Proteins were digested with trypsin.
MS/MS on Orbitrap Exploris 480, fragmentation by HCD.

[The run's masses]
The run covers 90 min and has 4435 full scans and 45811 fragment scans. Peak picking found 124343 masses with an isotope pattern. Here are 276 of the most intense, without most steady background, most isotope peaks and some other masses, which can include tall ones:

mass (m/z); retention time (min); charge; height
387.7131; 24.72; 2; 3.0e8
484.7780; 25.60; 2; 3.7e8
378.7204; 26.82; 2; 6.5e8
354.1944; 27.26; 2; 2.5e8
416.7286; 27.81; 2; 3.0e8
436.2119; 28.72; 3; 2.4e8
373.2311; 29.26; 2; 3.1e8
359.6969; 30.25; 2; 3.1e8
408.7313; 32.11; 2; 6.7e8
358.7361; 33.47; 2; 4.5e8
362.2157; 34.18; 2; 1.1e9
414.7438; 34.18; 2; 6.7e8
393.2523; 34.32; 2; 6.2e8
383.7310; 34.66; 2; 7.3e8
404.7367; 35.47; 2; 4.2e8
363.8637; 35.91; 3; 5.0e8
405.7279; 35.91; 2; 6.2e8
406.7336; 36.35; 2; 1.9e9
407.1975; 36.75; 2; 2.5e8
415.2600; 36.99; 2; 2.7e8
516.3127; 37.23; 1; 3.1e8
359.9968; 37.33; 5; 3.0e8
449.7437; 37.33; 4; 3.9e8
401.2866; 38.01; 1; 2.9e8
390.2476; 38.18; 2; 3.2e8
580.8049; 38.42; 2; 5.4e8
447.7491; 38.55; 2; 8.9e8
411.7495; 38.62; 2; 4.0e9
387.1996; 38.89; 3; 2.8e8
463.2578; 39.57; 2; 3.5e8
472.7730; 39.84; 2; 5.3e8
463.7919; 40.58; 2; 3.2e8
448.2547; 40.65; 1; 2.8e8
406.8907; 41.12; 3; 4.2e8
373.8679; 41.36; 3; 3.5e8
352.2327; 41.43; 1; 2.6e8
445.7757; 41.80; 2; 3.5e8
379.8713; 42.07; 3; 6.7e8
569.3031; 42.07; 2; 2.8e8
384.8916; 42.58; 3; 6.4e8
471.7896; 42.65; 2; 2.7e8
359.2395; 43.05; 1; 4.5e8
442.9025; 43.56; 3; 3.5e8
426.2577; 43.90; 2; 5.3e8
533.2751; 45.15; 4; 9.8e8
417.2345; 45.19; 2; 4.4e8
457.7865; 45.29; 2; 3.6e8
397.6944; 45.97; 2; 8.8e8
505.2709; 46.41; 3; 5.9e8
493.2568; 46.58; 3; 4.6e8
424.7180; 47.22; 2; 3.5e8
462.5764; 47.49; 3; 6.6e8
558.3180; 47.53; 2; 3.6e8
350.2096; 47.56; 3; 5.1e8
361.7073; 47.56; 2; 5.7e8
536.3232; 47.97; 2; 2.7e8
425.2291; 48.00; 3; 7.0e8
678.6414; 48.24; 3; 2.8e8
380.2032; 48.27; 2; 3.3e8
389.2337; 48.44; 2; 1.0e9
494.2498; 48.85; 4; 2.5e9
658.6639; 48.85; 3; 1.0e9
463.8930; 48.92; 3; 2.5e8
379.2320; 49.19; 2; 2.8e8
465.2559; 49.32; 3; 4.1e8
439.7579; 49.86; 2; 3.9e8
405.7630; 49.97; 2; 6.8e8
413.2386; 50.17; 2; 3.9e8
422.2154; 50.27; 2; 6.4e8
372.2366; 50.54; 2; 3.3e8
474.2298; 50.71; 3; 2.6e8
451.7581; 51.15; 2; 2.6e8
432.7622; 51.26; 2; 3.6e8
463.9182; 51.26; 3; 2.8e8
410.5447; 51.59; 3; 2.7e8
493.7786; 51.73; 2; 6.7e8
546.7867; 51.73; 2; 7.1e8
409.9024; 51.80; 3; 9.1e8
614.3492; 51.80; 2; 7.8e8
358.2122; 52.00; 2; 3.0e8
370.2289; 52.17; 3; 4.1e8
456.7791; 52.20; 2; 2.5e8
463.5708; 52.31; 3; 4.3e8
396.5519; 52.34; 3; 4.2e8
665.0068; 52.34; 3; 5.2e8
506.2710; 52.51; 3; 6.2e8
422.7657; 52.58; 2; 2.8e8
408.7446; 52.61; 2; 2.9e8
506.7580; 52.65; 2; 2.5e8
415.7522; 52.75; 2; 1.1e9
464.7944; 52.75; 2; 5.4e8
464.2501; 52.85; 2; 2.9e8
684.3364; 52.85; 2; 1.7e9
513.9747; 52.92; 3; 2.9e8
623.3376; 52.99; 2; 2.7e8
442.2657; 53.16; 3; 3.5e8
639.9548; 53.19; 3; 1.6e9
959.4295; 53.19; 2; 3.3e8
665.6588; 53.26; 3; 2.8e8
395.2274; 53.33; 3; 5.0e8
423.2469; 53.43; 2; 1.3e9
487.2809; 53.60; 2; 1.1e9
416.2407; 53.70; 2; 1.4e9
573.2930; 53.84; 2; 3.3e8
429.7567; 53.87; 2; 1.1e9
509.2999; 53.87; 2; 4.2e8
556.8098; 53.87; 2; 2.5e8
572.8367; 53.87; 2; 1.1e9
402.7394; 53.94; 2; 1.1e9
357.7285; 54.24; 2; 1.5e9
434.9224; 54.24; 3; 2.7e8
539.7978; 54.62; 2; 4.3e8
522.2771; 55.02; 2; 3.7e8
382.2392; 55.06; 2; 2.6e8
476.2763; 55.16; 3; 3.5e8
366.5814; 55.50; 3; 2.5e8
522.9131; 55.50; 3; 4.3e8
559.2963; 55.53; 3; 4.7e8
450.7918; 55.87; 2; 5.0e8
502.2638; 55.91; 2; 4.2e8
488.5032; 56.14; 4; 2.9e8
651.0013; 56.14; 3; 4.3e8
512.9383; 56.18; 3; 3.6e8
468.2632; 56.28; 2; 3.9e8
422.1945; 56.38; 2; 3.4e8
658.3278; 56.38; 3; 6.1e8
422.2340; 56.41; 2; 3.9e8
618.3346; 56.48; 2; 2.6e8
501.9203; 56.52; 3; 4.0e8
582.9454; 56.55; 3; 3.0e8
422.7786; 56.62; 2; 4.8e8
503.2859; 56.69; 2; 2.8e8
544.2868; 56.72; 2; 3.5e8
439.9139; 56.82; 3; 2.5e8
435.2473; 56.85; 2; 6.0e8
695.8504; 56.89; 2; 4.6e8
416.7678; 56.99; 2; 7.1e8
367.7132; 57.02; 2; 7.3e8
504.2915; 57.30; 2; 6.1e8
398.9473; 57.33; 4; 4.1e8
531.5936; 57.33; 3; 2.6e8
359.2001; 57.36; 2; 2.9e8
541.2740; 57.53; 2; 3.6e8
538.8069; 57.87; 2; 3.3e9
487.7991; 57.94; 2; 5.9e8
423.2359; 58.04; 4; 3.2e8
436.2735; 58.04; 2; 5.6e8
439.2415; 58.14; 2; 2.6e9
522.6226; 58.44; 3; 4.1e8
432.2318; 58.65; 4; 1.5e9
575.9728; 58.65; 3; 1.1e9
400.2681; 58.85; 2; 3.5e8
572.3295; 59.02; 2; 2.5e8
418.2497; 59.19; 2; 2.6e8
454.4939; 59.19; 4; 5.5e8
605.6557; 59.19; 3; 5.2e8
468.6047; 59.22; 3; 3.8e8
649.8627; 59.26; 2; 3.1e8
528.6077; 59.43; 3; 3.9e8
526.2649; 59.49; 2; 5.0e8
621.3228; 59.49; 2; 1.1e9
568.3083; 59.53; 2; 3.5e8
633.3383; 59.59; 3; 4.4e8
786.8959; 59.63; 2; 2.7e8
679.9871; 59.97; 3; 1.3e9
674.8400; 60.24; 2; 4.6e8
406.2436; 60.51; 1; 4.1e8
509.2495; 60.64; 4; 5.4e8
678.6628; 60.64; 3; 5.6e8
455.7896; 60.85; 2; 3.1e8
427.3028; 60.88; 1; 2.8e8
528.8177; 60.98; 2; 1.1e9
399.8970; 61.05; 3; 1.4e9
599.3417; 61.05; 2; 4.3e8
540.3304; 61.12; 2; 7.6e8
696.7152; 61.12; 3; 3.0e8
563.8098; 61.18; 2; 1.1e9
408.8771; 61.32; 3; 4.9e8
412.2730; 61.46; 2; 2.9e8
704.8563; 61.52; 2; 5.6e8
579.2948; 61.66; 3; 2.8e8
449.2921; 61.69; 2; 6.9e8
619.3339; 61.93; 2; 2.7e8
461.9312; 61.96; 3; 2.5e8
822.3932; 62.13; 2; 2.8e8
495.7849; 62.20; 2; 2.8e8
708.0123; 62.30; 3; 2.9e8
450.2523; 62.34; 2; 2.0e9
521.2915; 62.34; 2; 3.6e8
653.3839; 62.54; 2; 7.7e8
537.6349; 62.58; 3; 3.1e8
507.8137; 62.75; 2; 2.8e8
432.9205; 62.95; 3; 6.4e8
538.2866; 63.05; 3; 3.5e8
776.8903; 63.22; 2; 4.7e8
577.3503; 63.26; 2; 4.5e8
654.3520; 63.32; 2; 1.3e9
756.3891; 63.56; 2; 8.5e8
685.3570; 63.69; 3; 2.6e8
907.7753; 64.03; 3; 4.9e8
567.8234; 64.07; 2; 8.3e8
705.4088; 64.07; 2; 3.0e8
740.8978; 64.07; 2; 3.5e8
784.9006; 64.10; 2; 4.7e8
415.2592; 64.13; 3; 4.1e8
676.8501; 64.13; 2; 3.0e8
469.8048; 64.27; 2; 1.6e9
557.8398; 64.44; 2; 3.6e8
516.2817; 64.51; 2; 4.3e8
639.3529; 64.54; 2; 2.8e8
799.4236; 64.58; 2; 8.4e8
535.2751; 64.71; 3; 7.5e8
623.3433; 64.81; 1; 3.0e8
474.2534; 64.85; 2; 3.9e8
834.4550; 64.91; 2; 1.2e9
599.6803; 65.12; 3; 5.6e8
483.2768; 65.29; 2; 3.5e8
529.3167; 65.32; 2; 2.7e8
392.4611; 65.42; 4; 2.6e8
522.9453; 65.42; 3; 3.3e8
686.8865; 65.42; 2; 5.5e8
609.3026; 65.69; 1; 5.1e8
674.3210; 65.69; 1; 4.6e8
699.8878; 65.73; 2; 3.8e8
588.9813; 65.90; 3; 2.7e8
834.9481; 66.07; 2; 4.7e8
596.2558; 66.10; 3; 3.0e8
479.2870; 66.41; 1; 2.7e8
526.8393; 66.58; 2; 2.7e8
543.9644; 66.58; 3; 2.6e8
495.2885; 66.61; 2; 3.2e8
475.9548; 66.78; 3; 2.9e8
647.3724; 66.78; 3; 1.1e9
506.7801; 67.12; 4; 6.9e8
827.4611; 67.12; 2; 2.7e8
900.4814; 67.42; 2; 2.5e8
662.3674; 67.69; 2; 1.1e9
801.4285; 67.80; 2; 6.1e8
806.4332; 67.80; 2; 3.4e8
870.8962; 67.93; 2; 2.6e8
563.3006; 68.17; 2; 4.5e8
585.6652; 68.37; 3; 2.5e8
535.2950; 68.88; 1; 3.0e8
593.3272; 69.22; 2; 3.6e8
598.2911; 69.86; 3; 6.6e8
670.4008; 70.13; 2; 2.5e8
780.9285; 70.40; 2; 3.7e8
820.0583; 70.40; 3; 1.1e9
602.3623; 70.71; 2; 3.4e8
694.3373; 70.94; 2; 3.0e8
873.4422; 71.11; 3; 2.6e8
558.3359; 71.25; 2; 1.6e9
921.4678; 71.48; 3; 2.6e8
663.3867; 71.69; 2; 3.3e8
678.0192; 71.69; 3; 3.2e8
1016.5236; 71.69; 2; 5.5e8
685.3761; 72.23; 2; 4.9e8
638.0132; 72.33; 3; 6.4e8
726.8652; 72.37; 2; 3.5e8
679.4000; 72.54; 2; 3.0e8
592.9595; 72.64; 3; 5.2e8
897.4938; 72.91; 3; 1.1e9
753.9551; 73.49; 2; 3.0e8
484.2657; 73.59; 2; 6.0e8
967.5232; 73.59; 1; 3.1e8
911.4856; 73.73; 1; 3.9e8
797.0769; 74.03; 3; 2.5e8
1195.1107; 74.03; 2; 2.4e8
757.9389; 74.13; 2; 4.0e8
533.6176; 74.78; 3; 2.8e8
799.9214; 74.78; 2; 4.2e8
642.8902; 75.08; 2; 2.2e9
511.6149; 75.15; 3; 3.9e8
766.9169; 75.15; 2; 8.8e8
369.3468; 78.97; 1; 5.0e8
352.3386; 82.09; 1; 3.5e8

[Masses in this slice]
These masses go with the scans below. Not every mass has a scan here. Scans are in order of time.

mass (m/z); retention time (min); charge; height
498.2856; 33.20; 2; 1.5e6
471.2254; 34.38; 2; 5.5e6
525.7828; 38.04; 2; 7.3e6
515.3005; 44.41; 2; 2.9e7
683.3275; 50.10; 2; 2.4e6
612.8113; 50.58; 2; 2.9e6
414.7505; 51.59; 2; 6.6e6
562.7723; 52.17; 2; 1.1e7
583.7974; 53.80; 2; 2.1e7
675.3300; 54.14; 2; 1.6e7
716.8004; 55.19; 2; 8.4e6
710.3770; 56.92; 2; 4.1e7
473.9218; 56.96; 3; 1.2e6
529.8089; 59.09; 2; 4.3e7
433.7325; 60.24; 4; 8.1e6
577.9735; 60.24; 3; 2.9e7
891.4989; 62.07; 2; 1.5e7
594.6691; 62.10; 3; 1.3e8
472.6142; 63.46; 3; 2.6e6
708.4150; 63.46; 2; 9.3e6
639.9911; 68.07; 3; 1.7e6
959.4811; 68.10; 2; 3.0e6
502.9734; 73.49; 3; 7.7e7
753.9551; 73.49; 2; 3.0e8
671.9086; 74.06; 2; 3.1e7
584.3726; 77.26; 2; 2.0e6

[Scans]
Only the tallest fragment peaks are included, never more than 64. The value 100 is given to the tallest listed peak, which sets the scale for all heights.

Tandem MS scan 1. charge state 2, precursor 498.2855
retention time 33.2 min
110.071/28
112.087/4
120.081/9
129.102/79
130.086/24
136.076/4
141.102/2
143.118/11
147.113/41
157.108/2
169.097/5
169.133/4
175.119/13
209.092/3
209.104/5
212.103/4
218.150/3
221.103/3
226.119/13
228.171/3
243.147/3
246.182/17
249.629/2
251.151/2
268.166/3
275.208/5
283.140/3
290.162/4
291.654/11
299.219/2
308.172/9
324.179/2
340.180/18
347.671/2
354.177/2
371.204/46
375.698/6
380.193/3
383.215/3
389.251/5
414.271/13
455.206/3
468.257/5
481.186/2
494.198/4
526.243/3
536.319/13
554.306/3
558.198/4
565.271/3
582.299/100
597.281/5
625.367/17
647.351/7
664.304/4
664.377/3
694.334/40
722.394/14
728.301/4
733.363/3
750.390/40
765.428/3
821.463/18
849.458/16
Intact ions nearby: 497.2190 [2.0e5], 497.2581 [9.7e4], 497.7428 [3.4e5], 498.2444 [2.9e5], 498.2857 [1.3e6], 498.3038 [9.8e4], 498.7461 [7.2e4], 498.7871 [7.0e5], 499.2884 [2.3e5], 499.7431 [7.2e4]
Match: RVDPNPAVK - 99%
Peak labels:
112.087	R-NH3 immonium
129.102	y1-H2O
130.086	y1-NH3
141.102	internal PA-CO
147.113	y1
169.097	internal PA
212.103	internal PN
226.119	b4-NH3²⁺
228.171	y2-H2O
246.182	y2
268.166	internal PAV
283.140	b5-NH3²⁺
291.654	b5²⁺
340.180	b6²⁺
354.177	b3-NH3
371.204	b3
375.698	b7²⁺
380.193	internal PNPA
414.271	y4
468.257	b4
554.306	a5
565.271	b5-NH3
582.299	b5
625.367	y6
722.394	a7
733.363	b7-NH3
750.390	b7
821.463	a8
849.458	b8

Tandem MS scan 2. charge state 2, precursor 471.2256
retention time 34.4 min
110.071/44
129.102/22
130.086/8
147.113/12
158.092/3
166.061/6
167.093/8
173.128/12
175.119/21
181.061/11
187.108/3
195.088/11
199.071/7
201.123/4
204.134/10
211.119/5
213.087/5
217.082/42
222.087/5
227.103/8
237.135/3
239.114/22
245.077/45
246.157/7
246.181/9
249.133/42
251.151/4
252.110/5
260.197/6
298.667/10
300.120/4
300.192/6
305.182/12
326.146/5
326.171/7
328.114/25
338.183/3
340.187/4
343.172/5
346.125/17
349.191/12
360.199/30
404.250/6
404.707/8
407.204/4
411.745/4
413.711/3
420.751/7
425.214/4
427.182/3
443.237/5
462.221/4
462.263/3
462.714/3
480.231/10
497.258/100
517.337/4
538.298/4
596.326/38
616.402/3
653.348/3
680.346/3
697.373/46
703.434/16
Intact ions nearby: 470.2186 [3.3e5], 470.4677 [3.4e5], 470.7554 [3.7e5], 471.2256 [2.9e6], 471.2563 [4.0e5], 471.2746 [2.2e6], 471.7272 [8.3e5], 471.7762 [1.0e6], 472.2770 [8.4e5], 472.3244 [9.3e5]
Match: DETVHNAR - 99%
Peak labels:
110.071	H immonium
158.092	y1-NH3
173.128	internal TV-CO
175.119	y1
201.123	internal TV
217.082	a2
237.135	internal VH
245.077	b2
246.157	y2
249.133	y4²⁺
252.110	internal HN
298.667	y5²⁺
328.114	b3-H2O
338.183	internal TVH
340.187	y6-H2O²⁺
343.172	y3-NH3
346.125	b3
349.191	y6²⁺
360.199	y3
404.707	y7-H2O²⁺
413.711	y7²⁺
427.182	b4-H2O
462.221	precursor-H2O²⁺
462.714	precursor-NH3²⁺
480.231	y4-NH3
497.258	y4
596.326	y5
680.346	y6-NH3
697.373	y6

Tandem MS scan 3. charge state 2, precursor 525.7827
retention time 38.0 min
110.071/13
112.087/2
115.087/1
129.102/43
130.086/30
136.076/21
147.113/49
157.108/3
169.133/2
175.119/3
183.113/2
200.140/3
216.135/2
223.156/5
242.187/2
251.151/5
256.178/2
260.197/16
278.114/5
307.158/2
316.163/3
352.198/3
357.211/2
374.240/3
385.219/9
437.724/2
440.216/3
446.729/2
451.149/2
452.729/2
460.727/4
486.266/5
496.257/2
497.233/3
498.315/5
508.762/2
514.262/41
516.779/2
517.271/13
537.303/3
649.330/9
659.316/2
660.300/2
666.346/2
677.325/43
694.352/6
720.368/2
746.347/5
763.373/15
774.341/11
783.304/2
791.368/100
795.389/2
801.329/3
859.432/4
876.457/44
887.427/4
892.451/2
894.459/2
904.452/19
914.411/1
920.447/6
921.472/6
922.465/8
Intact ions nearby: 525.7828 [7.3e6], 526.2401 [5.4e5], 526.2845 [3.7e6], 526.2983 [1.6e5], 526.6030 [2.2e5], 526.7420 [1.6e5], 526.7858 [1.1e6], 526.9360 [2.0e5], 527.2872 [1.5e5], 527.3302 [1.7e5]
Match: RLEDYNIK - 85% / something else - 15%
Peak labels:
112.087	R-NH3 immonium
129.102	y1-H2O
130.086	y1-NH3
136.076	Y immonium
147.113	y1
242.187	y2-H2O
260.197	y2
278.114	internal YN
357.211	y3-NH3
374.240	y3
452.729	b7²⁺
486.266	a4
496.257	b4-H2O
497.233	b4-NH3
514.262	b4
516.779	precursor-H2O²⁺
517.271	precursor-NH3²⁺
537.303	y4
649.330	a5
659.316	b5-H2O
660.300	b5-NH3
677.325	b5
763.373	a6
774.341	b6-NH3
791.368	b6
876.457	a7
887.427	b7-NH3
894.459	y7
904.452	b7

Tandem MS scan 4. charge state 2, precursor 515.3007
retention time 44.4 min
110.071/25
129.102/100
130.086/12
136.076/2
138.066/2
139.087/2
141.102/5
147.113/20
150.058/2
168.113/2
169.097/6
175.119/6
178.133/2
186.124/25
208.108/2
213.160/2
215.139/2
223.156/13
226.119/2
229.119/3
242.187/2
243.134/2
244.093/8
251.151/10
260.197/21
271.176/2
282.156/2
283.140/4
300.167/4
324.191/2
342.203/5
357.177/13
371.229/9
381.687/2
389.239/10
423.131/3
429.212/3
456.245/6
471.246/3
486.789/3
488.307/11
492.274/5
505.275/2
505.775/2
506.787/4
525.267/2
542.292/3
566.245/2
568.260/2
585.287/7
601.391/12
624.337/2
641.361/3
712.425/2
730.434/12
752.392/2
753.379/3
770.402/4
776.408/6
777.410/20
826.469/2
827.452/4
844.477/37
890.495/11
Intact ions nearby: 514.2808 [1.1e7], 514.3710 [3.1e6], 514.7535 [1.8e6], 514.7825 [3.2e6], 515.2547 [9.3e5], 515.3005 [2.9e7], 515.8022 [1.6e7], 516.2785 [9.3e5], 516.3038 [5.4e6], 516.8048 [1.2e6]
Match: GKNELVELK - 99%
Peak labels:
129.102	y1-H2O
130.086	y1-NH3
147.113	y1
168.113	b2-H2O
169.097	b2-NH3
186.124	b2
213.160	internal LV
215.139	internal EL-CO
229.119	internal VE
242.187	y2-H2O
243.134	internal EL
244.093	internal NE
260.197	y2
282.156	b3-H2O
283.140	b3-NH3
300.167	b3
324.191	internal ELV-H2O
342.203	internal ELV
357.177	internal NEL
371.229	y3-H2O
389.239	y3
429.212	b4
456.245	internal NELV
471.246	internal ELVE
486.789	y8²⁺
488.307	y4
506.787	precursor-NH3²⁺
525.267	b5-NH3
542.292	b5
601.391	y5
624.337	b6-NH3
641.361	b6
712.425	y6-H2O
730.434	y6
752.392	b7-H2O
753.379	b7-NH3
770.402	b7
826.469	y7-H2O
827.452	y7-NH3
844.477	y7

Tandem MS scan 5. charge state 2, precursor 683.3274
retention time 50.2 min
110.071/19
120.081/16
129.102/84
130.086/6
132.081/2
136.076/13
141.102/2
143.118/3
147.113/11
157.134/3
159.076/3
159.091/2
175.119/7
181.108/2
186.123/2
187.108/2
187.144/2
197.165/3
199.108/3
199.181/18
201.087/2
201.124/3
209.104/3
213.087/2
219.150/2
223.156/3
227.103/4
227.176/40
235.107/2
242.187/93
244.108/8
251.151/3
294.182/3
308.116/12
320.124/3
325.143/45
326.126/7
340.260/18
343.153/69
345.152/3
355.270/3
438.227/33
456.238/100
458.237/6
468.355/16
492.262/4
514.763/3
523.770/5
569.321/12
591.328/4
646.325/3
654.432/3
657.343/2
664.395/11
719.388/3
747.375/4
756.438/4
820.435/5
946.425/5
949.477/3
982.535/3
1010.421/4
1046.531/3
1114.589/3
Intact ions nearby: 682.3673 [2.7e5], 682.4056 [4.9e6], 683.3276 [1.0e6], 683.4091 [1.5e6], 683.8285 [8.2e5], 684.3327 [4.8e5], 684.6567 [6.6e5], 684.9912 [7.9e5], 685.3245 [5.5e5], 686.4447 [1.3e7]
Match: FGDPETQVVM(+15.99)AR - 90%
Peak labels:
120.081	F immonium
175.119	y1
320.124	b3
492.262	y4
514.763	y9-H2O²⁺
523.770	y9²⁺
591.328	y5
719.388	y6
756.438	y7-CH4SO
820.435	y7
949.477	y8
982.535	y9-CH4SO
1046.531	y9

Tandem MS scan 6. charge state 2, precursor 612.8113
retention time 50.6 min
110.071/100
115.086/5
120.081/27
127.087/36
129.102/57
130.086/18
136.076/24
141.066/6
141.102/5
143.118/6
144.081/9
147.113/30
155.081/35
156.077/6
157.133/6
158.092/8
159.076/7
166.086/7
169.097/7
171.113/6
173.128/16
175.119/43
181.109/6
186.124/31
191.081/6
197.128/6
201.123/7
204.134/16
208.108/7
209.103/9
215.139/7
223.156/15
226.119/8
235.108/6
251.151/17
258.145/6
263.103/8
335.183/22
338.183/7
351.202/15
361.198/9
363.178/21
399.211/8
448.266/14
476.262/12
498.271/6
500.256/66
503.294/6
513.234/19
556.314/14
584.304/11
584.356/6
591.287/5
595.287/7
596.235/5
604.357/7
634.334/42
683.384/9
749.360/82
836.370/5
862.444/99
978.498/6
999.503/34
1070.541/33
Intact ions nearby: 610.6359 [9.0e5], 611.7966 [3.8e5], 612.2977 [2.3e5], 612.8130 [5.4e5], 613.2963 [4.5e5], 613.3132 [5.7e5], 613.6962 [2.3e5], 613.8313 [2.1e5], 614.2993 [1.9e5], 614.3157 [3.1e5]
Match: GPAHLDMNITR - 99%
Peak labels:
110.071	H immonium
127.087	a2
141.102	internal PA-CO
155.081	b2
158.092	y1-NH3
169.097	internal PA
175.119	y1
181.109	internal AH-CO
197.128	internal IT-H2O
208.108	b3-H2O
209.103	internal AH
215.139	internal IT
223.156	internal HL-CO
226.119	b3
251.151	internal HL
335.183	a4
363.178	b4
448.266	a5
476.262	b5
500.256	y8²⁺
503.294	y4
584.304	y10²⁺
591.287	b6
634.334	y5
749.360	y6
836.370	b8
862.444	y7
999.503	y8
1070.541	y9

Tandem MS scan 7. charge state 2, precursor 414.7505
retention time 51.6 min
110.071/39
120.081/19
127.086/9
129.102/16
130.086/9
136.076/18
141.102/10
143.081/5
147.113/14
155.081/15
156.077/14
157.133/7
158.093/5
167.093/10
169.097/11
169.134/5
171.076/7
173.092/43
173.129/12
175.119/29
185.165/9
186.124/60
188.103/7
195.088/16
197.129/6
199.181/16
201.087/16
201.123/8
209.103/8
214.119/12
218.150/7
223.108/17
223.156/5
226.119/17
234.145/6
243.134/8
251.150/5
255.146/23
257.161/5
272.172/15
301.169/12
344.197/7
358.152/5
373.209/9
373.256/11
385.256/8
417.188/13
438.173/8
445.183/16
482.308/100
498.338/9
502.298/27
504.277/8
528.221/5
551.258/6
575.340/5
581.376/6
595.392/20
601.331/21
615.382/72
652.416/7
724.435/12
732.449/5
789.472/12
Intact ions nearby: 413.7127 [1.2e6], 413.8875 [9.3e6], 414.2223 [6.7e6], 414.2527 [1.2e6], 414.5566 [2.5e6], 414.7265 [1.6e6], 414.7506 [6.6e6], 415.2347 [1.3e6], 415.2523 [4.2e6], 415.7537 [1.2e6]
Match: NVLEVVR - 65% / something else - 35%
Peak labels:
158.093	y1-NH3
175.119	y1
186.124	a2
214.119	b2
257.161	y2-NH3
373.256	y3
502.298	y4
615.382	y5
Probable second peptide in the scan: AESYGHIPLPR (3+), giving b2 201.087, y2 272.172, y3 385.256, y4 482.308, y5 595.392, y6 732.449, y7 789.472

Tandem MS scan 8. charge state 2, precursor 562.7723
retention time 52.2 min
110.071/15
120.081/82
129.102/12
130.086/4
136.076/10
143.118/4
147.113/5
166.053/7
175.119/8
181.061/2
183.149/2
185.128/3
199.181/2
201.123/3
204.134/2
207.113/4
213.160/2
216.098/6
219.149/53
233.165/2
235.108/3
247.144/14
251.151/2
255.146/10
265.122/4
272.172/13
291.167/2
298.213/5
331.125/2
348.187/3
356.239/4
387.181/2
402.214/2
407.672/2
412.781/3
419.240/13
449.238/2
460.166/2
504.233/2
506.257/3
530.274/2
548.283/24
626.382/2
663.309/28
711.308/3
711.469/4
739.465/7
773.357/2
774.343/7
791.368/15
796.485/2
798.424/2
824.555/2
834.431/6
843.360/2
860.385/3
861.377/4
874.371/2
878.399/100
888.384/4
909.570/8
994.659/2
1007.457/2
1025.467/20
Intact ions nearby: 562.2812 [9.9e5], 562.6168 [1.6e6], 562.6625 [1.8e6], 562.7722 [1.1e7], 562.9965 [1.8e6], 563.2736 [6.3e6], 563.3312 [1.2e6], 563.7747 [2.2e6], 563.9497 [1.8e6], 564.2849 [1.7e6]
Match: VFSQDEFPR - 99%
Peak labels:
120.081	F immonium
175.119	y1
207.113	internal FS-CO
216.098	internal SQ
219.149	a2
235.108	internal FS
247.144	b2
255.146	y2-NH3
272.172	y2
331.125	internal SQD
387.181	y6-H2O²⁺
402.214	y3-NH3
419.240	y3
460.166	internal SQDE
504.233	y8-H2O²⁺
530.274	y4-H2O
548.283	y4
663.309	y5
773.357	y6-H2O
774.343	y6-NH3
791.368	y6
860.385	y7-H2O
861.377	y7-NH3
878.399	y7
1007.457	y8-H2O
1025.467	y8

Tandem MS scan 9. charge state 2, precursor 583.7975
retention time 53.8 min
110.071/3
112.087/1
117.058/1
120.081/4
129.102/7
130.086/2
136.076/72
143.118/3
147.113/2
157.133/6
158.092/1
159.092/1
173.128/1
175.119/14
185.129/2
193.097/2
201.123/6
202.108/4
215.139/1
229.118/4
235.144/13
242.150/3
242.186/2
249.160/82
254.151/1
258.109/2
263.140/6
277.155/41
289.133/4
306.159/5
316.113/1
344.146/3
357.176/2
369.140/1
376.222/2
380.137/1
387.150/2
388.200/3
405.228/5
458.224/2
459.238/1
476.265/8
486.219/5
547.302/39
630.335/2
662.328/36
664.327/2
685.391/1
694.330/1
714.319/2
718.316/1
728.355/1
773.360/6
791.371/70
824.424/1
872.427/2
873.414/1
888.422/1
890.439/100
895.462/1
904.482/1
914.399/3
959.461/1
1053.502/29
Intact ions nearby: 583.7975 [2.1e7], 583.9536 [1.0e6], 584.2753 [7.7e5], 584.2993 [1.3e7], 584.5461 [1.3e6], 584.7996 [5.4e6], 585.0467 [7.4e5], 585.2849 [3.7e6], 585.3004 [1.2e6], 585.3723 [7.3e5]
Match: IYVEDAAVMR - 99%
Peak labels:
112.087	R-NH3 immonium
136.076	Y immonium
158.092	y1-NH3
175.119	y1
201.123	internal VE-CO
229.118	internal VE
235.144	internal YV-CO
242.150	internal AAV
249.160	a2
258.109	internal DAA
263.140	internal YV
277.155	b2
289.133	y2-NH3
306.159	y2
316.113	internal EDA
344.146	internal VED
357.176	internal DAAV
376.222	b3
387.150	internal EDAA
388.200	y3-NH3
405.228	y3
459.238	y4-NH3
476.265	y4
547.302	y5
662.328	y6
773.360	y7-H2O
791.371	y7
872.427	y8-H2O
873.414	y8-NH3
890.439	y8
1053.502	y9

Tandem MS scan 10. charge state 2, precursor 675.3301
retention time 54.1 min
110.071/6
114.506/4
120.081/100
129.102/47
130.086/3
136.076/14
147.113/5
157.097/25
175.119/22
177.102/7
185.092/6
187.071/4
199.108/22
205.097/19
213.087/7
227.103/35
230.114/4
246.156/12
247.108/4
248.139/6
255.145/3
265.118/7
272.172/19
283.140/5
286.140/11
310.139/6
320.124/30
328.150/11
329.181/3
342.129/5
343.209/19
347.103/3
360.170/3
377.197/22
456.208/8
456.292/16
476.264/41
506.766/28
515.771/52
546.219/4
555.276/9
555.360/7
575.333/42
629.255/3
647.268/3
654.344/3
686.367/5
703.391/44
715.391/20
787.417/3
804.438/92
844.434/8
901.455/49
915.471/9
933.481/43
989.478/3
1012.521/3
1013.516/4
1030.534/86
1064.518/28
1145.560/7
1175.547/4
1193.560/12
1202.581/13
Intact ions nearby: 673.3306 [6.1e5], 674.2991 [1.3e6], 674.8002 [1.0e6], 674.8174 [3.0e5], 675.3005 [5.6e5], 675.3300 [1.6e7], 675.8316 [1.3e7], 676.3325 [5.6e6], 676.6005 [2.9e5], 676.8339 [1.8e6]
Compared with scan 5, the neutral mass is about 15.99 Da lighter. The peaks in common include that scan's b3 and y1. Shifted by that mass: that scan's y4 to 476.264, y5 to 575.333, y6 to 703.391, y7 to 804.438, y8 to 933.481.
Match: FGDPETQVVMAR - 99%
Peak labels:
120.081	F immonium
175.119	y1
177.102	a2
185.092	internal DP-CO
199.108	internal PE-CO
205.097	b2
213.087	internal DP
227.103	internal PE
230.114	internal TQ
246.156	y2
310.139	internal PET-H2O
320.124	b3
328.150	internal PET
329.181	internal TQV
342.129	internal DPE
360.170	y3-NH3
377.197	y3
456.208	internal PETQ
476.264	y4
506.766	y9-H2O²⁺
515.771	y9²⁺
546.219	b5
555.276	internal PETQV
575.333	y5
629.255	b6-H2O
647.268	b6
654.344	internal PETQVV
686.367	y6-NH3
703.391	y6
787.417	y7-NH3
804.438	y7
915.471	y8-H2O
933.481	y8
1012.521	y9-H2O
1013.516	y9-NH3
1030.534	y9
1145.560	y10
1175.547	b11
1202.581	y11

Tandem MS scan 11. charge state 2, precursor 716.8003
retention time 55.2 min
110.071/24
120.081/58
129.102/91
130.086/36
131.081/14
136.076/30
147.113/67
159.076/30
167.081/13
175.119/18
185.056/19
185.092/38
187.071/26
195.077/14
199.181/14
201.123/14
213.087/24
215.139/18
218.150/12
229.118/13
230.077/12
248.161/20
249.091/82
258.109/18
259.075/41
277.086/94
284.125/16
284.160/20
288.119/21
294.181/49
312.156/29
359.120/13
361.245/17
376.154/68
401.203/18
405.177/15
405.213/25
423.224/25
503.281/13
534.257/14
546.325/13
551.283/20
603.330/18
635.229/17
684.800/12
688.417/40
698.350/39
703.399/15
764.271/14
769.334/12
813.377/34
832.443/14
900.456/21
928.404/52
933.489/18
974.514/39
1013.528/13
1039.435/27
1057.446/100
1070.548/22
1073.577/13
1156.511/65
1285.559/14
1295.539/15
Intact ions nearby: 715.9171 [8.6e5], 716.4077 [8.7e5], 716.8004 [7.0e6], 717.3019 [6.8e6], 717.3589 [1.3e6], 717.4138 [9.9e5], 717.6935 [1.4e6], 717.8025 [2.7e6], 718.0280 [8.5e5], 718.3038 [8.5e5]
Match: M(+15.99)EVEDDFQEFK - 99%
Peak labels:
120.081	F immonium
129.102	y1-H2O
130.086	y1-NH3
147.113	y1
201.123	internal EV-CO
213.087	b2-CH4SO
229.118	internal EV
249.091	a2
258.109	internal QE
259.075	b2-H2O
277.086	b2
294.181	y2
312.156	b3-CH4SO
376.154	b3
405.177	internal FQE
405.213	y3-H2O
423.224	y3
534.257	y4-NH3
551.283	y4
684.800	precursor-CH4SO²⁺
698.350	y5
813.377	y6
928.404	y7
1039.435	y8-H2O
1057.446	y8
1156.511	y9
1285.559	y10
Probable second peptide in the scan: TGEVVREELGM(+15.99)TEDQVLTK (3+), giving b2 159.076, y2 248.161, b3 288.119, y3 361.245, y6 703.399, y7 832.443, y8 933.489, b9 1013.528, b10 1070.548

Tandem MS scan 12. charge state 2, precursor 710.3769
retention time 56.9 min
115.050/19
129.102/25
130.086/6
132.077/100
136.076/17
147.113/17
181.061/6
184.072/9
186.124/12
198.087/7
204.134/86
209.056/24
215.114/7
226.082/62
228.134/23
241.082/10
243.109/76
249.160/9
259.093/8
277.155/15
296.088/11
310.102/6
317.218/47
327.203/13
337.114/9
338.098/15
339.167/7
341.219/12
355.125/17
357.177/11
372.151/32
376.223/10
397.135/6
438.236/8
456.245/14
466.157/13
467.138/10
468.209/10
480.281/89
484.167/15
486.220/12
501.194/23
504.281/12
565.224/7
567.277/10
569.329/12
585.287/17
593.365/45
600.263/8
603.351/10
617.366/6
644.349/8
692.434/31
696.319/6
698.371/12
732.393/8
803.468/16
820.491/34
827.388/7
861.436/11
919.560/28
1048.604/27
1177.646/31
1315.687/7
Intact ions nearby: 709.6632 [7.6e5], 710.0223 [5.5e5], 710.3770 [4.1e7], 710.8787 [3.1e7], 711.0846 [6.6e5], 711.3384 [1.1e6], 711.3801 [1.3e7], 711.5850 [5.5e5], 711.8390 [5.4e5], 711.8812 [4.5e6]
Match: NQEEVQVIYIGK - 99%
Peak labels:
129.102	y1-H2O
130.086	y1-NH3
136.076	Y immonium
147.113	y1
186.124	y2-H2O
204.134	y2
215.114	a2
226.082	b2-NH3
228.134	internal VQ
241.082	internal EE-H2O
243.109	b2
249.160	internal IY-CO
259.093	internal EE
277.155	internal IY
317.218	y3
327.203	internal VQV
339.167	internal EVQ-H2O
341.219	internal QVI
355.125	b3-NH3
357.177	internal EVQ
372.151	b3
376.223	internal VIY
456.245	internal EVQV
480.281	y4
484.167	b4-NH3
486.220	internal QEEV
501.194	b4
504.281	internal QVIY
593.365	y5
600.263	b5
644.349	y11-H2O²⁺
692.434	y6
803.468	y7-NH3
820.491	y7
827.388	b7
919.560	y8
1048.604	y9
1177.646	y10

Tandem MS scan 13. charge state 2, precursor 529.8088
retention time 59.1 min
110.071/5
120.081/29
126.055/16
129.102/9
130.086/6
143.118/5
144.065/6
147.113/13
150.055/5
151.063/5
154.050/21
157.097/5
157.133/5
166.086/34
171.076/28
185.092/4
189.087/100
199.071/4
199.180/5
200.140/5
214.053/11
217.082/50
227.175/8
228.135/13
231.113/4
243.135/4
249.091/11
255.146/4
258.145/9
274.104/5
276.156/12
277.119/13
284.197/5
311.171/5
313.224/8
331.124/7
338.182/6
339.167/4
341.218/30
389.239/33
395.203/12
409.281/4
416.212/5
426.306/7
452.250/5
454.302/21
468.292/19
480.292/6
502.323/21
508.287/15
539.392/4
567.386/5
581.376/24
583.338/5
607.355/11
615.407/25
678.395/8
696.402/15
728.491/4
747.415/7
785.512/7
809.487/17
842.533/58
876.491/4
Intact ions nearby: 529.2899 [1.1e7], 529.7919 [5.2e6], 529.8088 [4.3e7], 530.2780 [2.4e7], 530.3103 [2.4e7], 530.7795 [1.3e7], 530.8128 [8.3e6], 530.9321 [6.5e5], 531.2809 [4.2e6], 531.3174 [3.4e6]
Match: SEGGILILEK - 99%
Peak labels:
129.102	y1-H2O
130.086	y1-NH3
147.113	y1
189.087	a2
199.071	b2-H2O
199.180	internal IL-CO
217.082	b2
227.175	internal IL
228.135	internal GGI
243.135	internal LE
258.145	y2-H2O
274.104	b3
276.156	y2
284.197	internal GIL
331.124	b4
341.218	internal GGIL
389.239	y3
502.323	y4
615.407	y5
728.491	y6
785.512	y7
842.533	y8
Probable second peptide in the scan: TM(+15.99)IDLPVPR (2+), giving b2 249.091, y4 468.292, y5 581.376, y6 696.402, y7 809.487

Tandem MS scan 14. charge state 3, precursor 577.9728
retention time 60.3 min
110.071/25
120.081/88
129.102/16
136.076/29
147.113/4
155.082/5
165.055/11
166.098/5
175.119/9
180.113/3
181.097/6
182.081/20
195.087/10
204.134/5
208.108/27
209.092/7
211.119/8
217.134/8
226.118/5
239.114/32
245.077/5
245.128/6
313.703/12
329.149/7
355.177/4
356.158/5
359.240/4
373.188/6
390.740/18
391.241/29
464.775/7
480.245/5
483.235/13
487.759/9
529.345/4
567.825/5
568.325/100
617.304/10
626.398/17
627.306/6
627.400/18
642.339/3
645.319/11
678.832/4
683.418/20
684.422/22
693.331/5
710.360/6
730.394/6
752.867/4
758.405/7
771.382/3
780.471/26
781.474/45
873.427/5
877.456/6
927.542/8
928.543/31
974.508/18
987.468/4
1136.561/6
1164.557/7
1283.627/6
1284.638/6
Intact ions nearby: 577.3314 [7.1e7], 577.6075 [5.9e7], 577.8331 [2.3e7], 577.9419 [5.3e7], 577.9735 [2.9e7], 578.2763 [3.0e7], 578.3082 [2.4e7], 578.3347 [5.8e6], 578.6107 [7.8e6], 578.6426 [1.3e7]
Match: KVGGDSTLPFLHFEGK - 99%
Peak labels:
110.071	H immonium
120.081	F immonium
129.102	y1-H2O
147.113	y1
204.134	y2
480.245	y4
487.759	y8²⁺
617.304	y5
627.306	b7-H2O
642.339	internal PFLHF
645.319	b7
730.394	y6
758.405	b8
771.382	internal PFLHFE
877.456	y7
974.508	y8

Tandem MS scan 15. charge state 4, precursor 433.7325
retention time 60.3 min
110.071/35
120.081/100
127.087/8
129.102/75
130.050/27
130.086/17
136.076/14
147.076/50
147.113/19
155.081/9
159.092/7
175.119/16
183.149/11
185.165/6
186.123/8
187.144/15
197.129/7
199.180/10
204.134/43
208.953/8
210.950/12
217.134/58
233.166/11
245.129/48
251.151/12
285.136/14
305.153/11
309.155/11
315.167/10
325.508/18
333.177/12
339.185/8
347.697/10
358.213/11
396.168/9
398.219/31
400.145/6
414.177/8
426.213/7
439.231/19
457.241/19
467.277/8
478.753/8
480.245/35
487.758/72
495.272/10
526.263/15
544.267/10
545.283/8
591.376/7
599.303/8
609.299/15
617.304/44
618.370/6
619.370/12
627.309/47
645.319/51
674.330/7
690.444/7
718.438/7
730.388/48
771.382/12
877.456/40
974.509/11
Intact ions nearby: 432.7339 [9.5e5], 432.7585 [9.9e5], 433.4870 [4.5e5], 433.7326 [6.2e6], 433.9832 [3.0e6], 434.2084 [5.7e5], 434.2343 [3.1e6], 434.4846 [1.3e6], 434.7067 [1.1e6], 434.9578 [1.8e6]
The same neutral mass as scan 14, in a different charge state and at about the same time. Recurring here: scan 14's y1, y2, y4, y5, y6, y7, y8 and y8²⁺.
Match: KVGGDSTLPFLHFEGK - 99%
Peak labels:
110.071	H immonium
120.081	F immonium
129.102	y1-H2O
130.086	y1-NH3
147.113	y1
186.123	y2-H2O
204.134	y2
217.134	internal PF-CO
245.129	internal PF
251.151	internal LH
285.136	internal HF
309.155	y5²⁺
315.167	y3-H2O
325.508	y8³⁺
333.177	y3
358.213	internal LPF
396.168	internal HFE-H2O
398.219	internal FLH
414.177	internal HFE
439.231	y7²⁺
457.241	b5
478.753	y8-H2O²⁺
480.245	y4
487.758	y8²⁺
495.272	internal PFLH
526.263	b6-H2O
544.267	b6
545.283	internal FLHF
617.304	y5
627.309	b7-H2O
645.319	b7
730.388	y6
771.382	internal PFLHFE
877.456	y7
974.509	y8

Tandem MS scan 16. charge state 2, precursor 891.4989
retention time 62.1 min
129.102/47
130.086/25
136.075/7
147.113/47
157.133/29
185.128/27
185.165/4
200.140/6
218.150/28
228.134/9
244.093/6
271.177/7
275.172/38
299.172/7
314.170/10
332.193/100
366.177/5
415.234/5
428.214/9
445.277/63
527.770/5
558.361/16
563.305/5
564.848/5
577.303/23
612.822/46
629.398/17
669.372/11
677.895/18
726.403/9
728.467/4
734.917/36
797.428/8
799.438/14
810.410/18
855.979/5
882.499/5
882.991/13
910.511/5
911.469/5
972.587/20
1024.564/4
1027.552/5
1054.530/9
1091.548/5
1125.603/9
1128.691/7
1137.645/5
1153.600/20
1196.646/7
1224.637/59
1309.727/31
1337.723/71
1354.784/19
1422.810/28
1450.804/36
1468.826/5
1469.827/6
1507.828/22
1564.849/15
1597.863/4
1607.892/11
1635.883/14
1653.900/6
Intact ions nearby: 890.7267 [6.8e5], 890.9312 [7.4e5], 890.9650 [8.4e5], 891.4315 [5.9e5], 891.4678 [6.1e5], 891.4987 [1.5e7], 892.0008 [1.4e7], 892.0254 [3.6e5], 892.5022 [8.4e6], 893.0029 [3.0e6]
Match: ALENPERPFVAIIGGAK - 99%
Peak labels:
129.102	y1-H2O
130.086	y1-NH3
147.113	y1
157.133	a2
185.128	b2
200.140	y2-H2O
218.150	y2
228.134	internal IGG
244.093	internal EN
275.172	y3
299.172	internal IGGA
314.170	b3
332.193	y4
415.234	internal PFVA
428.214	b4
445.277	y5
527.770	b9²⁺
558.361	y6
564.848	y11²⁺
577.303	b10²⁺
612.822	b11²⁺
629.398	y7
677.895	y13²⁺
726.403	y14-NH3²⁺
728.467	y8
734.917	y14²⁺
799.438	y15²⁺
810.410	b7
855.979	y16²⁺
882.499	precursor-H2O²⁺
882.991	precursor-NH3²⁺
972.587	y10
1054.530	b9
1125.603	a10
1128.691	y11
1153.600	b10
1196.646	a11
1224.637	b11
1309.727	a12
1337.723	b12
1354.784	y13
1422.810	a13
1450.804	b13
1468.826	y14
1469.827	y14 M+1
1507.828	b14
1564.849	b15
1597.863	y15
1607.892	a16
1635.883	b16

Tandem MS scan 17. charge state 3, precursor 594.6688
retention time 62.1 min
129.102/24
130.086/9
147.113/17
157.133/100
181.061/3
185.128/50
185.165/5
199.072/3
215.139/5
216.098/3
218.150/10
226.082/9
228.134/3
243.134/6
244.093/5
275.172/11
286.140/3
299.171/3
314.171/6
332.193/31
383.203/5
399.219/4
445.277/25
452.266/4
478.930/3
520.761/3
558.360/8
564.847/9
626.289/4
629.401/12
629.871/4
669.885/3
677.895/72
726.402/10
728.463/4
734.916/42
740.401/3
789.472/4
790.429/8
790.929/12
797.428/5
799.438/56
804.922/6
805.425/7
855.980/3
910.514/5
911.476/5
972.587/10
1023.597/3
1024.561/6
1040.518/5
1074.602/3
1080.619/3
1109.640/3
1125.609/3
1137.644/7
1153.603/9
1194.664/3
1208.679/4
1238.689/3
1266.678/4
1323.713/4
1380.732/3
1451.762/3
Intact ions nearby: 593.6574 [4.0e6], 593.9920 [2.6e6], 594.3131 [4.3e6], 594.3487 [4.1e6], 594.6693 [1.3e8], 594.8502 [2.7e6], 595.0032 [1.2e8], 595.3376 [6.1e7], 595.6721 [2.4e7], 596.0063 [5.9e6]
Same neutral mass as scan 16, at another charge and at about the same time. The peaks in common include scan 16's y7, y8, y10, y11²⁺, y13²⁺, y14²⁺, y15²⁺ and y16²⁺.
Match: ALENPERPFVAIIGGAK - 99%
Peak labels:
129.102	y1-H2O
130.086	y1-NH3
147.113	y1
157.133	a2
185.128	b2
215.139	internal LE-CO
216.098	internal EN-CO
218.150	y2
226.082	internal EN-H2O
228.134	internal IGG
243.134	internal LE
244.093	internal EN
275.172	y3
299.171	internal IGGA
314.171	b3
332.193	y4
383.203	internal PER
445.277	y5
558.360	y6
564.847	y11²⁺
629.401	y7
677.895	y13²⁺
726.402	y14-NH3²⁺
728.463	y8
734.916	y14²⁺
790.429	y15-H2O²⁺
790.929	y15-NH3²⁺
799.438	y15²⁺
855.980	y16²⁺
972.587	y10
1125.609	a10
1153.603	b10

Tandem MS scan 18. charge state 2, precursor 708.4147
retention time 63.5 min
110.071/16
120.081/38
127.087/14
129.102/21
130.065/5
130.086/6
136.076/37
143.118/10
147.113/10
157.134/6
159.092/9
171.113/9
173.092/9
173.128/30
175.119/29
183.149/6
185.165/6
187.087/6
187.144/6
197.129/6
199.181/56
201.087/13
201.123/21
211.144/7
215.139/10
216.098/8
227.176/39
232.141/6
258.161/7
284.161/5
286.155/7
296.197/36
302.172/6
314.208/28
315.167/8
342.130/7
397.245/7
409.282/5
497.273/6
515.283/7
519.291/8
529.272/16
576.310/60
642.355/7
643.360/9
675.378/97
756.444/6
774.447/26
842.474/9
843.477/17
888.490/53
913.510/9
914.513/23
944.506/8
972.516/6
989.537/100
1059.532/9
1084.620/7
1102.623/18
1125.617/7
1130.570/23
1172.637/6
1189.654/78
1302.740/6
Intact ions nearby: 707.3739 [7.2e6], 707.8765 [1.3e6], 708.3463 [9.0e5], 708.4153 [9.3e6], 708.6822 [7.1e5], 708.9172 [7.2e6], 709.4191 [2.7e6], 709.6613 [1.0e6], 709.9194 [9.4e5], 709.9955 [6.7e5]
Match: ILSITNVVGSSVAR - 99%
Peak labels:
143.118	internal VA-CO
171.113	internal VA
173.128	internal LS-CO
175.119	y1
187.144	internal IT-CO
197.129	internal IT-H2O
199.181	a2
201.123	internal LS
215.139	internal IT
216.098	internal TN
227.176	b2
284.161	internal SIT-H2O
296.197	b3-H2O
302.172	internal SIT
314.208	b3
315.167	internal TNV
409.282	b4-H2O
519.291	y5
576.310	y6
643.360	y13-NH3²⁺
675.378	y7
756.444	y8-H2O
774.447	y8
888.490	y9
972.516	y10-NH3
989.537	y10
1084.620	y11-H2O
1102.623	y11
1172.637	y12-NH3
1189.654	y12
1302.740	y13

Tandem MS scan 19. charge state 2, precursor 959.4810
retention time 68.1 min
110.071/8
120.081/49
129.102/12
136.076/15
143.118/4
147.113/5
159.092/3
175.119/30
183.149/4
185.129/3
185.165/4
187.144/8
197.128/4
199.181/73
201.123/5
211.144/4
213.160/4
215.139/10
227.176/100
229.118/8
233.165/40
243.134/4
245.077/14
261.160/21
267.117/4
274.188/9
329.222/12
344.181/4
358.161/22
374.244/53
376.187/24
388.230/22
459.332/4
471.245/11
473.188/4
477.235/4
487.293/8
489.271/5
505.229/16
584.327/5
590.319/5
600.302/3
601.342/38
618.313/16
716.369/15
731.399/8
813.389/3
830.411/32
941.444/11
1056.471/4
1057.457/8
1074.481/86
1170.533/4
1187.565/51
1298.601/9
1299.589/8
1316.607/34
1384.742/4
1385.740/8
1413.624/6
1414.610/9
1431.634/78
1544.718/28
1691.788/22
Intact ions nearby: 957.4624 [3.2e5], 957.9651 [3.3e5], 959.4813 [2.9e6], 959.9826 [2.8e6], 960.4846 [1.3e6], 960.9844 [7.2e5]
Match: IIFIDELDENDNVNVR - 99%
Peak labels:
120.081	F immonium
175.119	y1
199.181	a2
201.123	internal ID-CO
215.139	internal EL-CO
227.176	b2
229.118	internal ID
233.165	internal IF-CO
243.134	internal EL
245.077	internal DE
261.160	internal IF
274.188	y2
358.161	internal IDE
374.244	b3
376.187	internal FID
388.230	y3
471.245	internal IDEL
473.188	internal DELD
489.271	internal IFID
505.229	internal FIDE
601.342	y5
716.369	y6
731.399	b6
813.389	y7-NH3
830.411	y7
941.444	y8-H2O
1056.471	y9-H2O
1057.457	y9-NH3
1074.481	y9
1170.533	y10-NH3
1187.565	y10
1298.601	y11-H2O
1316.607	y11
1413.624	y12-H2O
1431.634	y12
1544.718	y13
1691.788	y14

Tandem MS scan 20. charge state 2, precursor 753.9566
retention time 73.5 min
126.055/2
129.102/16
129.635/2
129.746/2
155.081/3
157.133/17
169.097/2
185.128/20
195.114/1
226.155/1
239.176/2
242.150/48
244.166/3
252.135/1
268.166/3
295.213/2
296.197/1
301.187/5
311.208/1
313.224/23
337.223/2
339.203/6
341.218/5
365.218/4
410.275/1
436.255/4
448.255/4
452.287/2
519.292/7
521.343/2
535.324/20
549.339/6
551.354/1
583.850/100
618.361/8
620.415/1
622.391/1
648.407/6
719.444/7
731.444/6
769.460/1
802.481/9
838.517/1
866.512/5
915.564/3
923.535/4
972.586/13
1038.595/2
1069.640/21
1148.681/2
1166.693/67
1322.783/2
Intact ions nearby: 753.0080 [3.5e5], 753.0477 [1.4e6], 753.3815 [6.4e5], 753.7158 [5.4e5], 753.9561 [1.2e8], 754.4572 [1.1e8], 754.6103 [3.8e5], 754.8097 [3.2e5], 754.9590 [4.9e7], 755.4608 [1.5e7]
Match: AIGVPPGLAIVAFGPK - 99%
Peak labels:
129.102	y1-H2O
155.081	internal PG
157.133	a2
185.128	b2
195.114	internal PP
226.155	y2-H2O
242.150	b3
244.166	y2
252.135	internal PPG
268.166	internal PGL
301.187	y3
313.224	a4
339.203	internal PGLA
341.218	b4
365.218	internal PPGL
436.255	internal PPGLA
448.255	y4
452.287	internal PGLAI
519.292	y5
535.324	b6
549.339	internal PPGLAI
551.354	internal PGLAIV
583.850	y12²⁺
618.361	y6
731.444	y7
802.481	y8
915.564	y9
972.586	y10
1069.640	y11
1166.693	y12
1322.783	y14

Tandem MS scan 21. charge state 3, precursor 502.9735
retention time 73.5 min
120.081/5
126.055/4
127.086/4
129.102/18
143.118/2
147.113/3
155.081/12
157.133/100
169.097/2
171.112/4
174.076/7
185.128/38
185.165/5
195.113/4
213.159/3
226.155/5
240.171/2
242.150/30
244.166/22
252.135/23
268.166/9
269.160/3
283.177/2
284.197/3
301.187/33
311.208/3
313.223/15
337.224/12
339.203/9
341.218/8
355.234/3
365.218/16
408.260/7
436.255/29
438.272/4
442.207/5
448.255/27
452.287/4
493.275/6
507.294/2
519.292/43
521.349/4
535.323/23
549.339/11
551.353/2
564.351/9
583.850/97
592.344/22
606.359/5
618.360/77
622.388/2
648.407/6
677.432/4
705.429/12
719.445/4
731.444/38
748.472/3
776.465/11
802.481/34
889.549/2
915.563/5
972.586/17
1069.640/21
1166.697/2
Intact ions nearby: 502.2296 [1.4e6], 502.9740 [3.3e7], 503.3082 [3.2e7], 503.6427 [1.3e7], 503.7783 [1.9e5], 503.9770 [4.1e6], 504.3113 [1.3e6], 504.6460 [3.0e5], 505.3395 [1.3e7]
Same neutral mass as scan 20, in a different charge state and at about the same time. Recurring here: scan 20's y6, y7, y8, y9, y10, y11, y12 and y12²⁺.
Match: AIGVPPGLAIVAFGPK - 99%
Peak labels:
120.081	F immonium
127.086	internal PG-CO
129.102	y1-H2O
143.118	internal IG-CO
147.113	y1
155.081	internal PG
157.133	a2
171.112	internal IG
185.128	b2
185.165	internal IV-CO
195.113	internal PP
213.159	internal IV
226.155	y2-H2O
242.150	b3
244.166	y2
252.135	internal PPG
268.166	internal PGL
283.177	y3-H2O
284.197	internal AIV
301.187	y3
313.223	a4
339.203	internal PGLA
341.218	b4
355.234	internal GLAI
365.218	internal PPGL
436.255	internal PPGLA
438.272	b5
448.255	y4
452.287	internal PGLAI
519.292	y5
535.323	b6
549.339	internal PPGLAI
551.353	internal PGLAIV
564.351	a7
583.850	y12²⁺
592.344	b7
618.360	y6
677.432	a8
705.429	b8
731.444	y7
748.472	a9
776.465	b9
802.481	y8
889.549	b10
915.563	y9
972.586	y10
1069.640	y11
1166.697	y12

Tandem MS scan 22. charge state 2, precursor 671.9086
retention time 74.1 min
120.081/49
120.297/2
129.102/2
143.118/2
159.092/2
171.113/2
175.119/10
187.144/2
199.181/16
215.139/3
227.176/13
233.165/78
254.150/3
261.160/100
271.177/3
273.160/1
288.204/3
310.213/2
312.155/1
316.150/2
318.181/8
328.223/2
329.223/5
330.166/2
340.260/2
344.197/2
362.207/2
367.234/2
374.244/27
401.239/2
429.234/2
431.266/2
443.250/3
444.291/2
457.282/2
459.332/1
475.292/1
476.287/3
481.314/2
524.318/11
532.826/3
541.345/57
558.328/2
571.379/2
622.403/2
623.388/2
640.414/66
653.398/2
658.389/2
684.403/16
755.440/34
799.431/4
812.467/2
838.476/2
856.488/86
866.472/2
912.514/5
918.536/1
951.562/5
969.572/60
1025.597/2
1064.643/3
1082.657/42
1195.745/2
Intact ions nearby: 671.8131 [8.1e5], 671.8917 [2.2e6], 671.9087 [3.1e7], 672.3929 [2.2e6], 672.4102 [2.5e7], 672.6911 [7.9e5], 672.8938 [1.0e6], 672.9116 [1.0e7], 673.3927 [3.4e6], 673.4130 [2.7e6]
Match: FLLLTDVPGVLR - 99%
Peak labels:
120.081	F immonium
175.119	y1
187.144	internal LT-CO
199.181	internal LL-CO
215.139	internal LT
227.176	internal LL
233.165	a2
254.150	internal VPG
261.160	b2
271.177	y2-NH3
288.204	y2
310.213	internal LLT-H2O
312.155	internal DVP
316.150	internal TDV
328.223	internal LLT
330.166	internal LTD
340.260	internal LLL
367.234	internal PGVL
374.244	b3
429.234	internal LTDV
443.250	internal LLTD
444.291	y4
476.287	y9-H2O²⁺
524.318	y5-NH3
532.826	y10-H2O²⁺
541.345	y5
623.388	y6-NH3
640.414	y6
755.440	y7
838.476	y8-H2O
856.488	y8
951.562	y9-H2O
969.572	y9
1064.643	y10-H2O
1082.657	y10
1195.745	y11

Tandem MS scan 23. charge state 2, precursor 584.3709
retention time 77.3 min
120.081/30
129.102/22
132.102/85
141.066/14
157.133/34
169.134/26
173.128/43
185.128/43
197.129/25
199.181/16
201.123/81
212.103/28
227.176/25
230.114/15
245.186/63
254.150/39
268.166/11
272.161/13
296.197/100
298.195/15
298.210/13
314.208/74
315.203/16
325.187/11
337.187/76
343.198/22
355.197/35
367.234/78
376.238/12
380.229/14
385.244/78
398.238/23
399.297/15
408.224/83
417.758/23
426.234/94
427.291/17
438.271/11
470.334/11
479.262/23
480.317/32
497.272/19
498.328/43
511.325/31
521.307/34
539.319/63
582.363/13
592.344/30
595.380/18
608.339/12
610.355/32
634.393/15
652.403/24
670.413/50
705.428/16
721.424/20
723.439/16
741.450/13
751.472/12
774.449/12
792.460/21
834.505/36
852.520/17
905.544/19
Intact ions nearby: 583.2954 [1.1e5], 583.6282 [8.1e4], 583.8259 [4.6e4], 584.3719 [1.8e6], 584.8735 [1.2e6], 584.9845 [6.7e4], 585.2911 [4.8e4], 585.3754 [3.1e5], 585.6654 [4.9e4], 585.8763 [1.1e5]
Match: ISILAPVGTAIL - 99%
Peak labels:
132.102	y1
173.128	a2
201.123	b2
212.103	internal GTA-H2O
227.176	y2-H2O
230.114	internal GTA
245.186	y2
254.150	internal PVG
268.166	internal APV
296.197	b3-H2O
298.210	y3-H2O
314.208	b3
325.187	internal APVG
343.198	internal GTAI
355.197	internal PVGT
385.244	internal SILA
399.297	a4
426.234	internal PVGTA
427.291	b4
470.334	a5
480.317	b5-H2O
498.328	b5
539.319	internal PVGTAI
595.380	b6
652.403	y7-H2O
670.413	y7
723.439	y8-H2O
741.450	y8
751.472	b8
834.505	b9-H2O
852.520	b9
905.544	b10-H2O

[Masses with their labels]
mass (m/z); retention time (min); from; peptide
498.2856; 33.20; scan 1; RVDPNPAVK
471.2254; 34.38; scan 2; DETVHNAR
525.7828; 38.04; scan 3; RLEDYNIK
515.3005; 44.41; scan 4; GKNELVELK
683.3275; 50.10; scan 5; FGDPETQVVM(+15.99)AR
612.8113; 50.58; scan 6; GPAHLDMNITR
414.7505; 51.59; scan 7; NVLEVVR (uncertain)
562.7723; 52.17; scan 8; VFSQDEFPR
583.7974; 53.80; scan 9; IYVEDAAVMR
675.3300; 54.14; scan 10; FGDPETQVVMAR
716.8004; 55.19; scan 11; M(+15.99)EVEDDFQEFK
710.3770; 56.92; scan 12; NQEEVQVIYIGK
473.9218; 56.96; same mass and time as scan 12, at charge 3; NQEEVQVIYIGK
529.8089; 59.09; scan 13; SEGGILILEK
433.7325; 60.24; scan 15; KVGGDSTLPFLHFEGK
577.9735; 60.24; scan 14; KVGGDSTLPFLHFEGK
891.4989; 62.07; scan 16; ALENPERPFVAIIGGAK
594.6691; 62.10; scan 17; ALENPERPFVAIIGGAK
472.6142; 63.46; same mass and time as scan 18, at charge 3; ILSITNVVGSSVAR
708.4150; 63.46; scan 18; ILSITNVVGSSVAR
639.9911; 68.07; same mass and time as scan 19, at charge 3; IIFIDELDENDNVNVR
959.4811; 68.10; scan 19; IIFIDELDENDNVNVR
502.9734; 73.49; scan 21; AIGVPPGLAIVAFGPK
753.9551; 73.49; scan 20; AIGVPPGLAIVAFGPK
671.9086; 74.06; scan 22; FLLLTDVPGVLR
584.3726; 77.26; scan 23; ISILAPVGTAIL